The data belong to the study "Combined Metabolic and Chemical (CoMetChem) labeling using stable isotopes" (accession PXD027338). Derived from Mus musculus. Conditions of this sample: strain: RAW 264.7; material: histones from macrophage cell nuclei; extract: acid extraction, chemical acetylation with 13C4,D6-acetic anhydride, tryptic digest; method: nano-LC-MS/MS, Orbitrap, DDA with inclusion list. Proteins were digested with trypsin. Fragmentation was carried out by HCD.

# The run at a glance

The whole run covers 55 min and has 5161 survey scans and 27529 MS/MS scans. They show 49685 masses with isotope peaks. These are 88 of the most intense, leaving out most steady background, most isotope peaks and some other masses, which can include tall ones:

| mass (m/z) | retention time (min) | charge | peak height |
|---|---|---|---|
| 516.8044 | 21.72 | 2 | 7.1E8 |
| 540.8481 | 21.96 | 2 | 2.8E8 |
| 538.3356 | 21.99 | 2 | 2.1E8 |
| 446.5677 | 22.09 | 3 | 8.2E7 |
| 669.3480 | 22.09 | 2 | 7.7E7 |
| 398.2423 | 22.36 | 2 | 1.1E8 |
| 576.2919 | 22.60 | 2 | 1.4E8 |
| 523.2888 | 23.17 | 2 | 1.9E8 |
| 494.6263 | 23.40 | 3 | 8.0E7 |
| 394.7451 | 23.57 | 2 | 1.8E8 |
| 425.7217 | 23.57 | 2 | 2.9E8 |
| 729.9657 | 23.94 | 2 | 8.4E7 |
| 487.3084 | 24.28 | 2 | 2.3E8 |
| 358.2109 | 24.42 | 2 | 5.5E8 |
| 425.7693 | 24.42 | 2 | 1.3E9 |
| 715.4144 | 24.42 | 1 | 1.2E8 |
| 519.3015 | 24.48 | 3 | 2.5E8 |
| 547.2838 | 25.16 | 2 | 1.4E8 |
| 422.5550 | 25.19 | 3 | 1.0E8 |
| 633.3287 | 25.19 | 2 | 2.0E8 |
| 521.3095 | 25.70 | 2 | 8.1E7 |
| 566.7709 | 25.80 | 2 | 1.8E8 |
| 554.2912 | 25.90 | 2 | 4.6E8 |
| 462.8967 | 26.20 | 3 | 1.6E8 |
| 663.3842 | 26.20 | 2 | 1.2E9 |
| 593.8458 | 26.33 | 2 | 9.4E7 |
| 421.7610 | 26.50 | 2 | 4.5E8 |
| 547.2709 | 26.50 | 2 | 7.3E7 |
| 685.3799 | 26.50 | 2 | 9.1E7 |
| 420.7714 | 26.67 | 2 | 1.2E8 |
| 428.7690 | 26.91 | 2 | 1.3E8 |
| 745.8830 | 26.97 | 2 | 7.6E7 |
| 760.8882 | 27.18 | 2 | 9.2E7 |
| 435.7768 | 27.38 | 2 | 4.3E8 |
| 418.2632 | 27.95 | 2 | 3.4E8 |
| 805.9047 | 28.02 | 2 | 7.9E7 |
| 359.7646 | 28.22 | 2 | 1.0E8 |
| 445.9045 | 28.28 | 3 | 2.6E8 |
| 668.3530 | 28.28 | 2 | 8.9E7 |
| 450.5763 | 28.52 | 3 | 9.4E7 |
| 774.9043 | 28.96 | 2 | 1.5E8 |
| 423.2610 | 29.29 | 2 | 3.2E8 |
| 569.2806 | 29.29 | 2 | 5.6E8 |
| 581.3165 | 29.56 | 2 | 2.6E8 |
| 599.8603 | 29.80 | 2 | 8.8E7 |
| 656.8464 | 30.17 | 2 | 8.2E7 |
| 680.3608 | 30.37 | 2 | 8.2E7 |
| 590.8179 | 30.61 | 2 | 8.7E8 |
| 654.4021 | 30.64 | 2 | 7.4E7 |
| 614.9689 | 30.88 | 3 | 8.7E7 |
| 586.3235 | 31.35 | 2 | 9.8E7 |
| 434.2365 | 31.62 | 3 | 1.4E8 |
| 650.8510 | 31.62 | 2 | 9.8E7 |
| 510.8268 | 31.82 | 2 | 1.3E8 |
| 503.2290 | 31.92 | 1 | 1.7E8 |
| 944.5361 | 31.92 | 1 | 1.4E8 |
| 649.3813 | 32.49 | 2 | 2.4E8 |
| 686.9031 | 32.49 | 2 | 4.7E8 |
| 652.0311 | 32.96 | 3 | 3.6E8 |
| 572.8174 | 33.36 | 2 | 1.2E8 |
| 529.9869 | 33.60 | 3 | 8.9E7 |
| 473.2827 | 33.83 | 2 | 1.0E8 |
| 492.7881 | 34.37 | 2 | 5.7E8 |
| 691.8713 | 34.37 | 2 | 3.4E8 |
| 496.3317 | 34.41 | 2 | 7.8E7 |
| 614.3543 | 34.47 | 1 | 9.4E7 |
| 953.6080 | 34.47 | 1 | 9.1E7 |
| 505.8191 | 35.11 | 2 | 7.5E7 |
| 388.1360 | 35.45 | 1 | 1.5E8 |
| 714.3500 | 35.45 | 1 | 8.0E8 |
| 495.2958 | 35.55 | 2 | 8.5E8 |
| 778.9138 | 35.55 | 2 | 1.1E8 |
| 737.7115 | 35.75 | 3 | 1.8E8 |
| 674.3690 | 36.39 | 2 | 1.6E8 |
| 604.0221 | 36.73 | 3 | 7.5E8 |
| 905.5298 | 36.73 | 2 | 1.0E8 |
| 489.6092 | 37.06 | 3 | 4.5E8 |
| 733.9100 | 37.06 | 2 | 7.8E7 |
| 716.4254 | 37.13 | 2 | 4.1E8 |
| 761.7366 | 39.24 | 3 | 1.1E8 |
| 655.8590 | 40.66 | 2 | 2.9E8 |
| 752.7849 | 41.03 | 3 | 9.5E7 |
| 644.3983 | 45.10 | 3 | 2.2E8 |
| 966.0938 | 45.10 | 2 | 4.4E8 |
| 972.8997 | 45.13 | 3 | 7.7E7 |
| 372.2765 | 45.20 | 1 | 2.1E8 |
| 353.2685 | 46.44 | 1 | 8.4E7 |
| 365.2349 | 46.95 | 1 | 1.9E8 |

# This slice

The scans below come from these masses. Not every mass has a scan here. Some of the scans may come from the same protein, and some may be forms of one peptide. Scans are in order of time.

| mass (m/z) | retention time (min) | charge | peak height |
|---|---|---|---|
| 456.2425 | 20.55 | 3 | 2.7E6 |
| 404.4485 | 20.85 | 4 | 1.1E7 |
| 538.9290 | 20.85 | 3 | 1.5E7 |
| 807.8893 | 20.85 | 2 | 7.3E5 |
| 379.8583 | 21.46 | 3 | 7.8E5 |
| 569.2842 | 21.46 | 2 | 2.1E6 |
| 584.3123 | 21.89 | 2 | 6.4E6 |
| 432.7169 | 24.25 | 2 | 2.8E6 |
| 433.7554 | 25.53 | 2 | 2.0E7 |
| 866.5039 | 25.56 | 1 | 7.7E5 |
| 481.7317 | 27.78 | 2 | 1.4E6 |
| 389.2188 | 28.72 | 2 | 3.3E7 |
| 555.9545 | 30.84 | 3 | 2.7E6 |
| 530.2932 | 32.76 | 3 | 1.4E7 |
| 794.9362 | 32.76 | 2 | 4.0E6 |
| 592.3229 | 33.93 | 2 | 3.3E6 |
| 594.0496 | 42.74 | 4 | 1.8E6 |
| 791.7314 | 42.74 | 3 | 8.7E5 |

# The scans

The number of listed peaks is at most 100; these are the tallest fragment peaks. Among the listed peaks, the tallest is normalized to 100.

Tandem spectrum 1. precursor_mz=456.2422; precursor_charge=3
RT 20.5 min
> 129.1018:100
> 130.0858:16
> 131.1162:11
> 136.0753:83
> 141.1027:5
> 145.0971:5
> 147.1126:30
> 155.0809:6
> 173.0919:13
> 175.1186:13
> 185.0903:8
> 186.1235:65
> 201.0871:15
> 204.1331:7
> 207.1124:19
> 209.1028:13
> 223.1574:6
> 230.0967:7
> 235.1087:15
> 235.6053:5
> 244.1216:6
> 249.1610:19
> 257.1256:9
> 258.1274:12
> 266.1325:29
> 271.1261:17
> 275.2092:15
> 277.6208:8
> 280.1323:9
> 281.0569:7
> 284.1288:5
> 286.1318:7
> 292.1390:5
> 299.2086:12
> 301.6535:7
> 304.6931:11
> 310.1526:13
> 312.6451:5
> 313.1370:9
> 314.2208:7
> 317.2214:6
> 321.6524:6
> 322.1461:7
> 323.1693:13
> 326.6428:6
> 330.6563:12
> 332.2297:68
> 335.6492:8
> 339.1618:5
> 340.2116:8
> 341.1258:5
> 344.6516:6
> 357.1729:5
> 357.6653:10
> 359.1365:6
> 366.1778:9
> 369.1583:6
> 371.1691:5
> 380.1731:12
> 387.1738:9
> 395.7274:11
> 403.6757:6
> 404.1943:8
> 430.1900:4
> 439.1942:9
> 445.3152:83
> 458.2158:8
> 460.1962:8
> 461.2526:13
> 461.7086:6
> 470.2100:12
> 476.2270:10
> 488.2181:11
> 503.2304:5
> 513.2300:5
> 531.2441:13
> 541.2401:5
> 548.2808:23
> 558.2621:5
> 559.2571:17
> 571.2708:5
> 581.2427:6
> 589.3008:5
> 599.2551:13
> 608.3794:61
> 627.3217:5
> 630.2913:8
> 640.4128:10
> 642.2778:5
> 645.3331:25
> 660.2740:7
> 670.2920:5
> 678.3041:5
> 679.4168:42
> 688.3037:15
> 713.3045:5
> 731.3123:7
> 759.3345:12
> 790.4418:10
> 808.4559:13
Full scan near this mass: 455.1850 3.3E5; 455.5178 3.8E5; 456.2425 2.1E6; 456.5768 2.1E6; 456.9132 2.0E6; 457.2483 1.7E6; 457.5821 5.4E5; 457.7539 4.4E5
Candidate sequences:
- M[Oxidation]KE[Dehydrated]TAEAYLGKK [more likely than not, 70%]
- M[Oxidation]KET[Dehydrated]AEAYLGKK [less likely, 20%]
The fragments leave the site open.
From: Endoplasmic reticulum chaperone BiP (Hspa5, P20029)
Fragment matches for the first candidate: 129.10 [y1-H2O] | 130.09 [y1-NH3] | 136.08 [imm Y] | 145.10 [int. TA-CO] | 147.11 [y1] | 155.08 [int. TA-H2O] | 173.09 [int. TA] | 186.12 [int. GK] | 201.09 [int. AE] | 207.11 [int. AY-CO] | 223.16 [y4 2+] | 235.11 [int. AY] | 235.61 [b4-H2O 2+] | 258.13 [b2-H2O] | 271.13 [b5-H2O 2+] | 275.21 [y2] | 280.13 [b5 2+] | 299.21 [int. LGK] | 304.69 [y5 2+] | 314.22 [y3-H2O] | 332.23 [y3] | 335.65 [b6-H2O 2+] | 340.21 [y6 2+] | 344.65 [b6 2+] | 369.16 [b3-H2O] | 371.17 [b7-H2O 2+] | 380.17 [b7 2+] | 387.17 [b3] | 395.73 [y7-H2O 2+] | 445.32 [y4] | 461.71 [b8 2+] | 470.21 [b4-H2O] | 488.22 [b4] | 541.24 [b5-H2O] | 559.26 [b5] | 608.38 [y5] | 670.29 [b6-H2O] | 679.42 [y6] | 688.30 [b6] | 759.33 [b7] | 790.44 [y7-H2O] | 808.46 [y7]

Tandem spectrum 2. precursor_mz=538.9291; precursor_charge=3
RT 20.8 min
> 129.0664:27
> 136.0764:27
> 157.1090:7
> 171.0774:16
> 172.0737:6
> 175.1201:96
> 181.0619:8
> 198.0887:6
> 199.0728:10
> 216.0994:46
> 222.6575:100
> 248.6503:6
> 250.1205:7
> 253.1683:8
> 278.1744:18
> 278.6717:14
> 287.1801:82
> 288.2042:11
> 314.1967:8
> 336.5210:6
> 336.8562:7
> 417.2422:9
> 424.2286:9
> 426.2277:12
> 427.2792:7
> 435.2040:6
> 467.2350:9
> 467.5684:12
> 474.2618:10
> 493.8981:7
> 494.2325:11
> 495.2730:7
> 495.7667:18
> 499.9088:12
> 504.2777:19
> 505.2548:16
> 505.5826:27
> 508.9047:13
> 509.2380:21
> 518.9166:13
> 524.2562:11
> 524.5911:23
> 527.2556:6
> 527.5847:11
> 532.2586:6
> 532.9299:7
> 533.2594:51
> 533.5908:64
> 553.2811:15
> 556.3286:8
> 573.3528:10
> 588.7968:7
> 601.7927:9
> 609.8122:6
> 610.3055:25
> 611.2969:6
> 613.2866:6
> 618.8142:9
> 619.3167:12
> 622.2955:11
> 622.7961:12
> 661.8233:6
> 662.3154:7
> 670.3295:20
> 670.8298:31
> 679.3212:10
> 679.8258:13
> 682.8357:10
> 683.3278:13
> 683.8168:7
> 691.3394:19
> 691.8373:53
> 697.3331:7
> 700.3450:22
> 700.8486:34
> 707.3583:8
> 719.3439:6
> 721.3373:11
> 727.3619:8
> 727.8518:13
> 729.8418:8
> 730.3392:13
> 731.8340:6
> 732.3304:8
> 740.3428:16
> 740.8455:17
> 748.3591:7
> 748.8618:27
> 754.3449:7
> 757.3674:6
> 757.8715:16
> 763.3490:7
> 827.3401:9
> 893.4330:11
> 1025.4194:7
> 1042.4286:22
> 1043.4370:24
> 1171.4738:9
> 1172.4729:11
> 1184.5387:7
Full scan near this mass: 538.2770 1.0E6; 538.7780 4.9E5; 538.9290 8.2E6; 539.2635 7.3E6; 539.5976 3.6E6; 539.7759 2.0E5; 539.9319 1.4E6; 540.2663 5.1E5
Candidate sequences:
- TNYNDRYDEIRR [almost certain, 99%]
From: Large ribosomal subunit protein eL8 (Rpl7a, P12970)
Fragment matches: 136.08 [imm Y] | 157.11 [y1-H2O] | 175.12 [y1] | 198.09 [b2-H2O] | 199.07 [b2-NH3] | 216.10 [b2] | 222.66 [y3 2+] | 278.17 [y4-H2O 2+] | 287.18 [y4 2+] | 314.20 [y2-NH3] | 426.23 [y6 2+] | 427.28 [y3-NH3] | 435.20 [int. DRY] | 467.24 [y10 3+] | 467.57 [y10 3+ 13C] | 495.27 [y7-H2O 2+] | 495.77 [y7-NH3 2+] | 504.28 [y7 2+] | 532.93 [prec-H2O 3+] | 533.26 [prec-NH3 3+] | 533.59 [prec-NH3 3+ 13C] | 553.28 [y8-NH3 2+] | 556.33 [y4-NH3] | 573.35 [y4] | 609.81 [y9-H2O 2+] | 610.31 [y9-NH3 2+] | 618.81 [y9 2+] | 619.32 [y9 2+ 13C] | 691.34 [y10-H2O 2+] | 691.84 [y10-NH3 2+] | 700.35 [y10 2+] | 700.85 [y10 2+ 13C] | 748.36 [y11-H2O 2+] | 748.86 [y11-NH3 2+] | 757.37 [y11 2+] | 1042.43 [b8] | 1043.44 [b8 13C] | 1171.47 [b9] | 1172.47 [b9 13C]

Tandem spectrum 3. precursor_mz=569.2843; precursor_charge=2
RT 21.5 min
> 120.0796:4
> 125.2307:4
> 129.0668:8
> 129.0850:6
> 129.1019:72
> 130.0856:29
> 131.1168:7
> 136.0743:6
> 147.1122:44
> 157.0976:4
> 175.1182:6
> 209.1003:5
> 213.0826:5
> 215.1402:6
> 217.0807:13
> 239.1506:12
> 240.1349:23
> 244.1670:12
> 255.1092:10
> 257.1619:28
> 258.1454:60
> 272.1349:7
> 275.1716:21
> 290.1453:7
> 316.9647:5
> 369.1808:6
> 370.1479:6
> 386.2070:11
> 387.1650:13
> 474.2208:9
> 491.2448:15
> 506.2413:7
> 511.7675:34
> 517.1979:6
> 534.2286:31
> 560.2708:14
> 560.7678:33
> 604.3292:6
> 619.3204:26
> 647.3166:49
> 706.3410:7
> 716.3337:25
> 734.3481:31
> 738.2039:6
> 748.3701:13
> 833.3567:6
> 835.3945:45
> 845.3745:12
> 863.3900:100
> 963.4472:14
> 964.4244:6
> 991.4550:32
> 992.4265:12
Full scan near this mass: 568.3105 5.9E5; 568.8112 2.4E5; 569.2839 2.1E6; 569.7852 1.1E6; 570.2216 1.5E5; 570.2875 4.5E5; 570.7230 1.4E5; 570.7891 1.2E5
Candidate sequences:
- DRDFISEQK [almost certain, 99%]
From: C130026I21Rik protein (Sp140l2, Q922J2)
Fragment matches: 120.08 [imm F] | 129.10 [y1-H2O] | 130.09 [y1-NH3] | 147.11 [y1] | 217.08 [int. SE] | 255.11 [b2-NH3] | 257.16 [y2-H2O] | 258.15 [y2-NH3] | 272.13 [b2] | 275.17 [y2] | 386.21 [y3-H2O] | 387.17 [b3] | 474.22 [y4-NH3] | 491.24 [y4] | 511.77 [y8 2+] | 517.20 [b4-NH3] | 534.23 [b4] | 560.27 [prec-H2O 2+] | 560.77 [prec-NH3 2+] | 604.33 [y5] | 619.32 [a5] | 647.32 [b5] | 716.33 [b6-H2O] | 734.35 [b6] | 835.39 [a7] | 845.37 [b7-H2O] | 863.39 [b7] | 963.45 [a8] | 991.46 [b8]

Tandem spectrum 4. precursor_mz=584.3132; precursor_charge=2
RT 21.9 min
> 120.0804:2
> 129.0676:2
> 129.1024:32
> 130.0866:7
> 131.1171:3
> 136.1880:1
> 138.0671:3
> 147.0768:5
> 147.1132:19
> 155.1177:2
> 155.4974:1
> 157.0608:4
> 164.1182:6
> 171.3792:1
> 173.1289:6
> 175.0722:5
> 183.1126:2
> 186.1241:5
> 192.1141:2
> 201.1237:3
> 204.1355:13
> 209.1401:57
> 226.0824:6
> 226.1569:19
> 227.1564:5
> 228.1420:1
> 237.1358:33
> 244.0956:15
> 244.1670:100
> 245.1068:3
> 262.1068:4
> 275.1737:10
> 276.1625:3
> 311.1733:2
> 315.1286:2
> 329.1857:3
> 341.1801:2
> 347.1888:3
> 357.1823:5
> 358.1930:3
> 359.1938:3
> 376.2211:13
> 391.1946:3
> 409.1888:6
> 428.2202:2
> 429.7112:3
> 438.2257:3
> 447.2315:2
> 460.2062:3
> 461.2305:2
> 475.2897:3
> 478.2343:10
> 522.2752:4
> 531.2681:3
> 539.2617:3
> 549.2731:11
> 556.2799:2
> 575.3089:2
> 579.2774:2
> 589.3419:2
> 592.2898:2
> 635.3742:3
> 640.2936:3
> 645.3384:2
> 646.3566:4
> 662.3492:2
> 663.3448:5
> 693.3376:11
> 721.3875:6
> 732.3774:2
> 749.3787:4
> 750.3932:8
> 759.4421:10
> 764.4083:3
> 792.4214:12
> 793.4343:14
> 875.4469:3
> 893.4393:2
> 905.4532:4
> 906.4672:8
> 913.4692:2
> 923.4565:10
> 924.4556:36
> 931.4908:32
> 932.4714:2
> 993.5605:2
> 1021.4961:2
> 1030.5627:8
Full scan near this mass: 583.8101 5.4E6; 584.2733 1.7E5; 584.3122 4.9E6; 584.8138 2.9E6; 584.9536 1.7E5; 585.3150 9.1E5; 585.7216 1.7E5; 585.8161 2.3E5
Candidate sequences:
- HVGDLGNVTAGK [almost certain, 99%]
From: Superoxide dismutase [Cu-Zn] (Sod1, P08228)
Fragment matches: 129.10 [y1-H2O] | 130.09 [y1-NH3] | 147.11 [y1] | 186.12 [y2-H2O] | 204.14 [y2] | 209.14 [a2] | 237.14 [b2] | 275.17 [y3] | 329.19 [int. VTAG] | 359.19 [y4-NH3] | 376.22 [y4] | 409.19 [b4] | 438.23 [b9-H2O 2+] | 447.23 [b9 2+] | 475.29 [y5] | 522.28 [b5] | 575.31 [prec-H2O 2+] | 589.34 [y6] | 646.36 [y7] | 693.34 [b7] | 759.44 [y8] | 875.45 [b9-H2O] | 913.47 [y10-H2O] | 931.49 [y10] | 1030.56 [y11]

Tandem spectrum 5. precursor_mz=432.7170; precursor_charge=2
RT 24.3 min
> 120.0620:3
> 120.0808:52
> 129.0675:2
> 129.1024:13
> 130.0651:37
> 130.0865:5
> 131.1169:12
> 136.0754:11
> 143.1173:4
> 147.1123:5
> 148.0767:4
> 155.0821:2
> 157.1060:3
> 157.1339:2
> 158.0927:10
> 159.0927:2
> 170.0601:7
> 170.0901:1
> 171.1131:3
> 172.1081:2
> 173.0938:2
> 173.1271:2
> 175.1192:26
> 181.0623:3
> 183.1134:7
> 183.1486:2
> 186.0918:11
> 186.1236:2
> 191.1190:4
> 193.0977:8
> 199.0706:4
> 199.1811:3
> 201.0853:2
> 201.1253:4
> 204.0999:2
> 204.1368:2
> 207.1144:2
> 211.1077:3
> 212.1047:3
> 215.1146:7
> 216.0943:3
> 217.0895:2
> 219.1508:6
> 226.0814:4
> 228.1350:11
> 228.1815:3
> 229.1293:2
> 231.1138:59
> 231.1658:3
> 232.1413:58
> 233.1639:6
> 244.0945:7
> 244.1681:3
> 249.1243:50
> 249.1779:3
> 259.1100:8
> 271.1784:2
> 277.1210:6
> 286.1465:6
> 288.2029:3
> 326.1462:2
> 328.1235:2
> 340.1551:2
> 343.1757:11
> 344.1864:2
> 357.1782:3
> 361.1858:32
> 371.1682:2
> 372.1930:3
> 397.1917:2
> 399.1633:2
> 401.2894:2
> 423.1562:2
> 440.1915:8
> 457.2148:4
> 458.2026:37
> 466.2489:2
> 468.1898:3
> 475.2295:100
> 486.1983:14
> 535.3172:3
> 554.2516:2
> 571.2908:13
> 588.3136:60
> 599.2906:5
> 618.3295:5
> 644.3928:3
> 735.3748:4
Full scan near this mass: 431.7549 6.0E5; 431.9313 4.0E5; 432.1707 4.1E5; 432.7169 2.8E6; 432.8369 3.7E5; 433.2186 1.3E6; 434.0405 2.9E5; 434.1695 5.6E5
Candidate sequences:
- EFLNEGR [almost certain, 99%]
From: C130026I21Rik protein (Sp140l2, Q922J2)
Fragment matches: 120.08 [imm F] | 158.09 [y1-NH3] | 175.12 [y1] | 215.11 [y2-NH3] | 226.08 [int. NE-H2O] | 228.14 [int. LN] | 232.14 [y2] | 244.09 [int. NE] | 249.12 [a2] | 259.11 [b2-H2O] | 277.12 [b2] | 286.15 [y5-NH3 2+] | 343.18 [y3-H2O] | 357.18 [int. LNE] | 361.19 [y3] | 372.19 [b3-H2O] | 457.21 [y4-H2O] | 458.20 [y4-NH3] | 475.23 [y4] | 571.29 [y5-NH3] | 588.31 [y5] | 735.37 [y6]

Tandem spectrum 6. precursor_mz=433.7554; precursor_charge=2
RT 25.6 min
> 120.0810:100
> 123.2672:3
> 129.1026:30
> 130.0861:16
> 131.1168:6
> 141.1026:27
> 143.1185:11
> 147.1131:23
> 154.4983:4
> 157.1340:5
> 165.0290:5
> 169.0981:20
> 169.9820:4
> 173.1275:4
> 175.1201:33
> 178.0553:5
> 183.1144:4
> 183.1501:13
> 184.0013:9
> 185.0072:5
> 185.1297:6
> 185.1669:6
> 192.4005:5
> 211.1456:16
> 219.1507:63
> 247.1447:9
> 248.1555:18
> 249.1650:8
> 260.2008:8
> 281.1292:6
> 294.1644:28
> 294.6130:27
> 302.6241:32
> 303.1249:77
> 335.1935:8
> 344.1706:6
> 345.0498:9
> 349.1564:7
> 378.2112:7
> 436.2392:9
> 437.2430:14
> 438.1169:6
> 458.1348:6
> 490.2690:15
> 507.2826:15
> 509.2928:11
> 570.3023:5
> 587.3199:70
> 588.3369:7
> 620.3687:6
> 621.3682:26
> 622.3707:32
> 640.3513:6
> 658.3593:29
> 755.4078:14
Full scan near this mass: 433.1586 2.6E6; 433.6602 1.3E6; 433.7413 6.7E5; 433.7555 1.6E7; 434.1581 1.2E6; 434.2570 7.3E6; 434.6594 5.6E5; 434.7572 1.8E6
Candidate sequences:
- FVIATSTK [almost certain, 99%]
From: Large ribosomal subunit protein eL6 (Rpl6, P47911)
Fragment matches: 120.08 [imm F] | 129.10 [y1-H2O] | 130.09 [y1-NH3] | 147.11 [y1] | 219.15 [a2] | 247.14 [b2] | 248.16 [y2] | 335.19 [y3] | 436.24 [y4] | 507.28 [y5] | 620.37 [y6]

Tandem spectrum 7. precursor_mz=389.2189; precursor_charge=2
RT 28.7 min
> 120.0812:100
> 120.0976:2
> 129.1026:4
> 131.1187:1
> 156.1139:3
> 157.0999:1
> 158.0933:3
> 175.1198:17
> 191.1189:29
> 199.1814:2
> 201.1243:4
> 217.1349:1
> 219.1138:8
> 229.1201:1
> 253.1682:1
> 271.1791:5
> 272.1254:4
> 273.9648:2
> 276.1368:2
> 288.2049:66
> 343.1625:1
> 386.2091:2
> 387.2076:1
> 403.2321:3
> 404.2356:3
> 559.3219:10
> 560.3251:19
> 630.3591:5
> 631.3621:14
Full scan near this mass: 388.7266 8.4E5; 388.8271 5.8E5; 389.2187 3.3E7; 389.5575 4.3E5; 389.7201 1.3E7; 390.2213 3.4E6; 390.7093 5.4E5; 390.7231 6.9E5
Candidate sequences:
- FAGVDIR [almost certain, 99%]
From: Small ribosomal subunit protein uS9 (Rps16, P14131)
Fragment matches: 120.08 [imm F] | 158.09 [y1-NH3] | 175.12 [y1] | 191.12 [a2] | 201.12 [int. DI-CO] | 219.11 [b2] | 229.12 [int. DI] | 271.18 [y2-NH3] | 272.13 [int. GVD] | 276.14 [b3] | 288.20 [y2] | 343.16 [int. AGVD] | 386.21 [y3-NH3] | 403.23 [y3] | 559.32 [y5] | 630.36 [y6]

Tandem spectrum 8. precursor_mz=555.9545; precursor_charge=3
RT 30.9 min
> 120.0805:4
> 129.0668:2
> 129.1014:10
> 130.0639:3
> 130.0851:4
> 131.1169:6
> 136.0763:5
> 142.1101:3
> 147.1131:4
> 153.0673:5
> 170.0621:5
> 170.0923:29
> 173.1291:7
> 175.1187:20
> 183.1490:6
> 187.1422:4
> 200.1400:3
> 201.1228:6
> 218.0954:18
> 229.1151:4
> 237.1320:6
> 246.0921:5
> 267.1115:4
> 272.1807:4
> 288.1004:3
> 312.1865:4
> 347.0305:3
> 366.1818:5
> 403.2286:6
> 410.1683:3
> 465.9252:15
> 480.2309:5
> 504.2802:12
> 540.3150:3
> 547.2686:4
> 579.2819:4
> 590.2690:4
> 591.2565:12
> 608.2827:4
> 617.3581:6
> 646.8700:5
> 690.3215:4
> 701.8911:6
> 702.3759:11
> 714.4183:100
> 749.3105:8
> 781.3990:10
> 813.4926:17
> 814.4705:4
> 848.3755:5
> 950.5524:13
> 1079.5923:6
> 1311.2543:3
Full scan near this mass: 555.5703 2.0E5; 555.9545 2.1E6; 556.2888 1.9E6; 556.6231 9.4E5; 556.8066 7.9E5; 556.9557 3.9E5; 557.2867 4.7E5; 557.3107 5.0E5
Candidate sequences:
- NMQNVEHVPLTLDR [almost certain, 99%]
From: Proteasome subunit beta type-1 (Psmb1, O09061)
Fragment matches: 175.12 [y1] | 218.10 [a2] | 246.09 [b2] | 267.11 [int. EH] | 366.18 [int. VEH] | 403.23 [y3] | 504.28 [y4] | 617.36 [y5] | 701.89 [y12-H2O 2+] | 702.38 [y12-NH3 2+] | 714.42 [y6] | 813.49 [y7] | 950.55 [y8] | 1079.59 [y9]

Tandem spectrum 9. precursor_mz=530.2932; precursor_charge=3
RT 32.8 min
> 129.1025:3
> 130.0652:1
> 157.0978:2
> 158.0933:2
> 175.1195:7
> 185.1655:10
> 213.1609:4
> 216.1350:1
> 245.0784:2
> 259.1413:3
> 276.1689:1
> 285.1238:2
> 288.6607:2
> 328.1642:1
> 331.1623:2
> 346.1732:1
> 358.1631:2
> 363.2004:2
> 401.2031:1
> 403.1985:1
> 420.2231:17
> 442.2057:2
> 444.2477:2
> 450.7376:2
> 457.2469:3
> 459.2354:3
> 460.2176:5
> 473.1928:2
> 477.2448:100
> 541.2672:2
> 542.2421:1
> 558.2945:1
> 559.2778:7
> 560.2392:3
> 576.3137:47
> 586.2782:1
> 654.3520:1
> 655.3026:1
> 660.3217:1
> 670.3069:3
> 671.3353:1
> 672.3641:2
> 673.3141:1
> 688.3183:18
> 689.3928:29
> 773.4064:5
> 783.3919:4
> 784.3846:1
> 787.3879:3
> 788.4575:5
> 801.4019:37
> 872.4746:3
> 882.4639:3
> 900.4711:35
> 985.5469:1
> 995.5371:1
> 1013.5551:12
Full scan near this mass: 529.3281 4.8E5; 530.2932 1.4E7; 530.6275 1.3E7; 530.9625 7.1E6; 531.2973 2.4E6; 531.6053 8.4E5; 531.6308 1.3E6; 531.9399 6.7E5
Candidate sequences:
- KSDIDEIVLVGGSTR [almost certain, 99%]
From: Endoplasmic reticulum chaperone BiP (Hspa5, P20029)
Fragment matches: 129.10 [int. VG-CO] | 157.10 [int. VG] | 158.09 [y1-NH3] | 175.12 [y1] | 185.17 [int. IV-CO] | 213.16 [int. IV] | 216.14 [b2] | 245.08 [int. DE] | 259.14 [y2-NH3] | 276.17 [y2] | 288.66 [y6 2+] | 331.16 [b3] | 346.17 [y3-NH3] | 358.16 [int. IDE] | 363.20 [y3] | 401.20 [b7 2+] | 403.20 [y4-NH3] | 420.22 [y4] | 444.25 [b4] | 450.74 [b8 2+] | 459.24 [y5-H2O] | 460.22 [y5-NH3] | 473.19 [int. DIDE] | 477.24 [y5] | 541.27 [b5-H2O] | 542.24 [b5-NH3] | 558.29 [y6-H2O] | 559.28 [b5] | 576.31 [y6] | 660.32 [a6] | 670.31 [b6-H2O] | 672.36 [y7-NH3] | 688.32 [b6] | 689.39 [y7] | 773.41 [a7] | 783.39 [b7-H2O] | 784.38 [b7-NH3] | 788.46 [y8] | 801.40 [b7] | 872.47 [a8] | 882.46 [b8-H2O] | 900.47 [b8] | 995.54 [b9-H2O] | 1013.56 [b9]

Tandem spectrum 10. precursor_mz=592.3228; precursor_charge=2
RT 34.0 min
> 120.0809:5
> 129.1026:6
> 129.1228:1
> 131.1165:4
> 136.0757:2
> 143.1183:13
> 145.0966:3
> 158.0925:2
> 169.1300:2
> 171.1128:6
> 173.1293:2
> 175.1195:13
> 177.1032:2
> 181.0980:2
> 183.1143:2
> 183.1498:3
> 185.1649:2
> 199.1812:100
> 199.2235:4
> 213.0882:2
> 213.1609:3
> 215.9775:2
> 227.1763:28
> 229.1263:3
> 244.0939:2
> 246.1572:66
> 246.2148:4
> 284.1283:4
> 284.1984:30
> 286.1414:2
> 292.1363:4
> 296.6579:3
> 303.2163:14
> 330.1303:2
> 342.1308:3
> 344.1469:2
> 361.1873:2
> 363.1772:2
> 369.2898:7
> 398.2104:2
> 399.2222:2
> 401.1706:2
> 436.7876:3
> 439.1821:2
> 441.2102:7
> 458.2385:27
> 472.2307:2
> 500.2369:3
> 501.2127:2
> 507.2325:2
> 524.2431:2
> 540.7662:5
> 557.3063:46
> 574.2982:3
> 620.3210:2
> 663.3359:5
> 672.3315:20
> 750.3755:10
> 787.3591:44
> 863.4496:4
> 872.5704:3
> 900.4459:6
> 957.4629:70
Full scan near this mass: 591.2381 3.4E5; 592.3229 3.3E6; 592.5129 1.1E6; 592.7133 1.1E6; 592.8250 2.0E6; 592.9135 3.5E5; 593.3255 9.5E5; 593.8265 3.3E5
Candidate sequences:
- LIGIDDVPDAR [almost certain, 99%]
From: Disabled homolog 2 (Dab2, P98078)
Fragment matches: 143.12 [int. IG-CO] | 158.09 [y1-NH3] | 171.11 [int. IG] | 175.12 [y1] | 199.18 [a2] | 213.09 [int. PD] | 227.18 [b2] | 246.16 [y2] | 284.20 [b3] | 286.14 [int. GID] | 330.13 [int. DDV] | 344.15 [int. IDD] | 361.19 [y3] | 399.22 [int. IGID] | 401.17 [int. GIDD] | 441.21 [y4-NH3] | 458.24 [y4] | 557.31 [y5] | 672.33 [y6] | 787.36 [y7] | 900.45 [y8] | 957.46 [y9]

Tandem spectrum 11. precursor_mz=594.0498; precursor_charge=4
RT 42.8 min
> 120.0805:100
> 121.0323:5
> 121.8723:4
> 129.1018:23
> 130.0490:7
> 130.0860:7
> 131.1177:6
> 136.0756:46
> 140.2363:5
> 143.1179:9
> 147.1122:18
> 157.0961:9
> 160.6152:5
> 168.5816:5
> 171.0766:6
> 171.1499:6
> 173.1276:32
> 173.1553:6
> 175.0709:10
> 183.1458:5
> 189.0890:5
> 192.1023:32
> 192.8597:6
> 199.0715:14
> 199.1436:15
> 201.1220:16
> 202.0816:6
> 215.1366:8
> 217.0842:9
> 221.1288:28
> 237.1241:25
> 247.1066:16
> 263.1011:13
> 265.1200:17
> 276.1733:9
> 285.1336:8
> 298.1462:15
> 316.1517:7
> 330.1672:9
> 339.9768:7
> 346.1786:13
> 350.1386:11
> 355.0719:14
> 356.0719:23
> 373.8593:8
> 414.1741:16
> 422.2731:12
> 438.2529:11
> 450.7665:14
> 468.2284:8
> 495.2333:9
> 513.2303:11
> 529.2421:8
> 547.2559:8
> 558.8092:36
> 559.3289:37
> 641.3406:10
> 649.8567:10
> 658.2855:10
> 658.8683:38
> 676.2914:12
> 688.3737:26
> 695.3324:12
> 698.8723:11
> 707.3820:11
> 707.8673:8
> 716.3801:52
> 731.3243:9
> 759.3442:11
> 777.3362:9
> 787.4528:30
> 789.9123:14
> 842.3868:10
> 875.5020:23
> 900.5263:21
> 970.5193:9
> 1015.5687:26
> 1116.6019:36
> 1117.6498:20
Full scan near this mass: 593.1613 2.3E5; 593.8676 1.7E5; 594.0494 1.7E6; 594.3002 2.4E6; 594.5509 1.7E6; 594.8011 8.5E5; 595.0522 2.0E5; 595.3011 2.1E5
Candidate sequences:
- YTVGGSETFDSLTDLVEHFKK [almost certain, 99%]
From: Tyrosine-protein phosphatase non-receptor type 6 (Ptpn6, P29351)
Fragment matches: 120.08 [imm F] | 129.10 [y1-H2O] | 130.09 [y1-NH3] | 136.08 [imm Y] | 147.11 [y1] | 157.10 [int. VG] | 173.13 [int. TV-CO] | 201.12 [int. TV] | 202.08 [int. GGS] | 215.14 [int. LT] | 237.12 [a2] | 247.11 [b2-H2O] | 263.10 [int. FD] | 265.12 [b2] | 285.13 [int. HF] | 316.15 [int. DSL] | 330.17 [int. LTD] | 346.18 [b3-H2O] | 414.17 [int. EHF] | 422.27 [y3] | 450.77 [y7 2+] | 547.26 [b6-H2O] | 558.81 [y9 2+] | 559.33 [y4] | 649.86 [y11-H2O 2+] | 658.87 [y11 2+] | 676.29 [b7-H2O] | 688.37 [y5] | 707.38 [y12-H2O 2+] | 707.87 [y12-NH3 2+] | 716.38 [y12 2+] | 777.34 [b8-H2O] | 787.45 [y6] | 789.91 [y13 2+] | 900.53 [y7] | 1015.57 [y8] | 1116.60 [y9]

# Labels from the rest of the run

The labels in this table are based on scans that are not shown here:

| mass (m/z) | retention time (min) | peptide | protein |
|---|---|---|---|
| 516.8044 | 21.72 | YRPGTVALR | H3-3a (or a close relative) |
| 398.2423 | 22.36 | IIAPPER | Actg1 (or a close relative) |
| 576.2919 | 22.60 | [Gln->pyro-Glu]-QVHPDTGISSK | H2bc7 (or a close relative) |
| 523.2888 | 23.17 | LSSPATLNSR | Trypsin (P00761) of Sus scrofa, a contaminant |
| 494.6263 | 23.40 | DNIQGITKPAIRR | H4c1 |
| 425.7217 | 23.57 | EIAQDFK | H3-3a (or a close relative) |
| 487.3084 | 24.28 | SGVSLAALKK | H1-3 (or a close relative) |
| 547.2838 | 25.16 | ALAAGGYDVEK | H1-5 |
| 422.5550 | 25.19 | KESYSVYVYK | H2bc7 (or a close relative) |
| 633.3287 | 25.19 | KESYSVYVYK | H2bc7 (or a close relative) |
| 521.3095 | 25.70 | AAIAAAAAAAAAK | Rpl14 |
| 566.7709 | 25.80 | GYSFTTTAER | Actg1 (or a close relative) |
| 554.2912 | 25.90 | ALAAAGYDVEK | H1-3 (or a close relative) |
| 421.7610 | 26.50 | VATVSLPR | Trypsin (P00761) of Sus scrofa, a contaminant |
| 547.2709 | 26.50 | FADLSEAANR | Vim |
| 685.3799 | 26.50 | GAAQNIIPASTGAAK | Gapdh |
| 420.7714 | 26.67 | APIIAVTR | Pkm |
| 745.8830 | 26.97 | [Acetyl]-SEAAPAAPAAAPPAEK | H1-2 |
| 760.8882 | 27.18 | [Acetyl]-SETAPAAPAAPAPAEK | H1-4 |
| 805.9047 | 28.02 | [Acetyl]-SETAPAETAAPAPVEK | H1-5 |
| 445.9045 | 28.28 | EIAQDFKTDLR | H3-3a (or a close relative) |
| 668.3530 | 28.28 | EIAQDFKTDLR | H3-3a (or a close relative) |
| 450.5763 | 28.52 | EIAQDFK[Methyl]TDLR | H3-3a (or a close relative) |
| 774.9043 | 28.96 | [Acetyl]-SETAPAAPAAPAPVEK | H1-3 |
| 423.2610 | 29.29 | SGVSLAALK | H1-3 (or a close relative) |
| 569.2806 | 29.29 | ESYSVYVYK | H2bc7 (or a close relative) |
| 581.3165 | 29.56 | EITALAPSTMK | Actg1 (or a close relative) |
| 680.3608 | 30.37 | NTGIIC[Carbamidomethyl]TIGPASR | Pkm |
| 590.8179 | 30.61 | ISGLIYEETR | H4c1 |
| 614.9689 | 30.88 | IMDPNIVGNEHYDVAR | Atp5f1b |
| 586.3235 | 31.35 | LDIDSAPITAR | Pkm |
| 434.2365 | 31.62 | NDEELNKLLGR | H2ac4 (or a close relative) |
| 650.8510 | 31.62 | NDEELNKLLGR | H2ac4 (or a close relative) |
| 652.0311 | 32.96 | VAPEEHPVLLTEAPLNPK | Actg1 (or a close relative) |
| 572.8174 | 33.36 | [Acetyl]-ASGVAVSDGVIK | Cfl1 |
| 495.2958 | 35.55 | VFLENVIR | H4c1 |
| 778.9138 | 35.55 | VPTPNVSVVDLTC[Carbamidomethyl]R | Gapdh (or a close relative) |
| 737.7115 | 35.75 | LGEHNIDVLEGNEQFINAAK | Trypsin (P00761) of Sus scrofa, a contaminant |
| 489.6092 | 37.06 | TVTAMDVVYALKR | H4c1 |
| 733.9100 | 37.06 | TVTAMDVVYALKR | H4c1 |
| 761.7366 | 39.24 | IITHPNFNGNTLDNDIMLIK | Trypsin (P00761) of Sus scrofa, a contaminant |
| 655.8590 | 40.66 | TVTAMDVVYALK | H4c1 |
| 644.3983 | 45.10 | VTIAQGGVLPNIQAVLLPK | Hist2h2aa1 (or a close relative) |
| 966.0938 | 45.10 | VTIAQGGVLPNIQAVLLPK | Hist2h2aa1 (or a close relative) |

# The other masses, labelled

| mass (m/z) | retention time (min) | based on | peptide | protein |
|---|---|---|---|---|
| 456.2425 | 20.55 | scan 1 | M[Oxidation]KE[Dehydrated]TAEAYLGKK (site uncertain) | Hspa5 |
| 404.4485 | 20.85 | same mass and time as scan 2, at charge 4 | TNYNDRYDEIRR | Rpl7a |
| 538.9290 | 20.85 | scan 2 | TNYNDRYDEIRR | Rpl7a |
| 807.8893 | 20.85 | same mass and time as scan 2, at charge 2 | TNYNDRYDEIRR | Rpl7a |
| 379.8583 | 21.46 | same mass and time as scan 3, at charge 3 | DRDFISEQK | Sp140l2 |
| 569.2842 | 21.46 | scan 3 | DRDFISEQK | Sp140l2 |
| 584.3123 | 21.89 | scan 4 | HVGDLGNVTAGK | Sod1 |
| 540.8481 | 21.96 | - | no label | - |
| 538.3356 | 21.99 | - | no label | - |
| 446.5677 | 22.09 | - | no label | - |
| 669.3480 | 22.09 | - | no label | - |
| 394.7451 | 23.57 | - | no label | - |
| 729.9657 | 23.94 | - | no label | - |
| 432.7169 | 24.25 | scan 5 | EFLNEGR | Sp140l2 |
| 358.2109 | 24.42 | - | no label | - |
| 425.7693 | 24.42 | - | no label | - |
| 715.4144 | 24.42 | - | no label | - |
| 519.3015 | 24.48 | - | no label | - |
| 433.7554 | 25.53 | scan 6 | FVIATSTK | Rpl6 |
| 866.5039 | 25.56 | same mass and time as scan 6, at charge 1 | FVIATSTK | Rpl6 |
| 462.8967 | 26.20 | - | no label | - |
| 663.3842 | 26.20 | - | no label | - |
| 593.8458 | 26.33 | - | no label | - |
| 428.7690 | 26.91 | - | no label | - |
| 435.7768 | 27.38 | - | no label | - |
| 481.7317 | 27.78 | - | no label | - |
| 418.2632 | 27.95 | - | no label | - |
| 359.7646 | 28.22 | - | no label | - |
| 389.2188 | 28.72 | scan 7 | FAGVDIR | Rps16 |
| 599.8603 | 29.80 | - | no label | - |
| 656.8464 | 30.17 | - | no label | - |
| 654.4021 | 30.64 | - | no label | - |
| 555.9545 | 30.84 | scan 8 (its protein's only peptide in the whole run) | NMQNVEHVPLTLDR | Psmb1 (rests on one peptide) |
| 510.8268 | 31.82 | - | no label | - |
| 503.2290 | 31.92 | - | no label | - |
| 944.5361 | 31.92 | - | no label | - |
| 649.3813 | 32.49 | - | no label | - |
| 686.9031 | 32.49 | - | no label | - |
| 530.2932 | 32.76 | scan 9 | KSDIDEIVLVGGSTR | Hspa5 |
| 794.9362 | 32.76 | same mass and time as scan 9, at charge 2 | KSDIDEIVLVGGSTR | Hspa5 |
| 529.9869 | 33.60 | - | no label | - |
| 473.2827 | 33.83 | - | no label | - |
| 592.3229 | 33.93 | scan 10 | LIGIDDVPDAR | Dab2 |
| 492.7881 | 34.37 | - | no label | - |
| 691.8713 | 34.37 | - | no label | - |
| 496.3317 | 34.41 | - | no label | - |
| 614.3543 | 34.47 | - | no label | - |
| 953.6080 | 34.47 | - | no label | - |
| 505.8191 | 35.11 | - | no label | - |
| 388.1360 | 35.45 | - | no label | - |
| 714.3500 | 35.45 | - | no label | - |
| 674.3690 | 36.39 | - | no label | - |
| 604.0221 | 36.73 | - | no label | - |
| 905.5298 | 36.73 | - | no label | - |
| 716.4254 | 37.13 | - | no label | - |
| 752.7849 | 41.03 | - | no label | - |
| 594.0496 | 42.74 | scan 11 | YTVGGSETFDSLTDLVEHFKK | Ptpn6 |
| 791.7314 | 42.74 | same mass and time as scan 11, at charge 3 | YTVGGSETFDSLTDLVEHFKK | Ptpn6 |
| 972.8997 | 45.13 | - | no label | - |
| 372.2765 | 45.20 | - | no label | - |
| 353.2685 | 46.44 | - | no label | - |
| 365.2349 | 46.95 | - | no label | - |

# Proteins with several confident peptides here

- Scans 1 and 9: 2 peptides of Endoplasmic reticulum chaperone BiP (Hspa5, P20029). These scans cover residues 154-165 and 354-368 of its 655 residues.
- Scans 3 and 5: 2 peptides of C130026I21Rik protein (Sp140l2, Q922J2). These scans cover residues 55-63 and 351-357 of its 397 residues.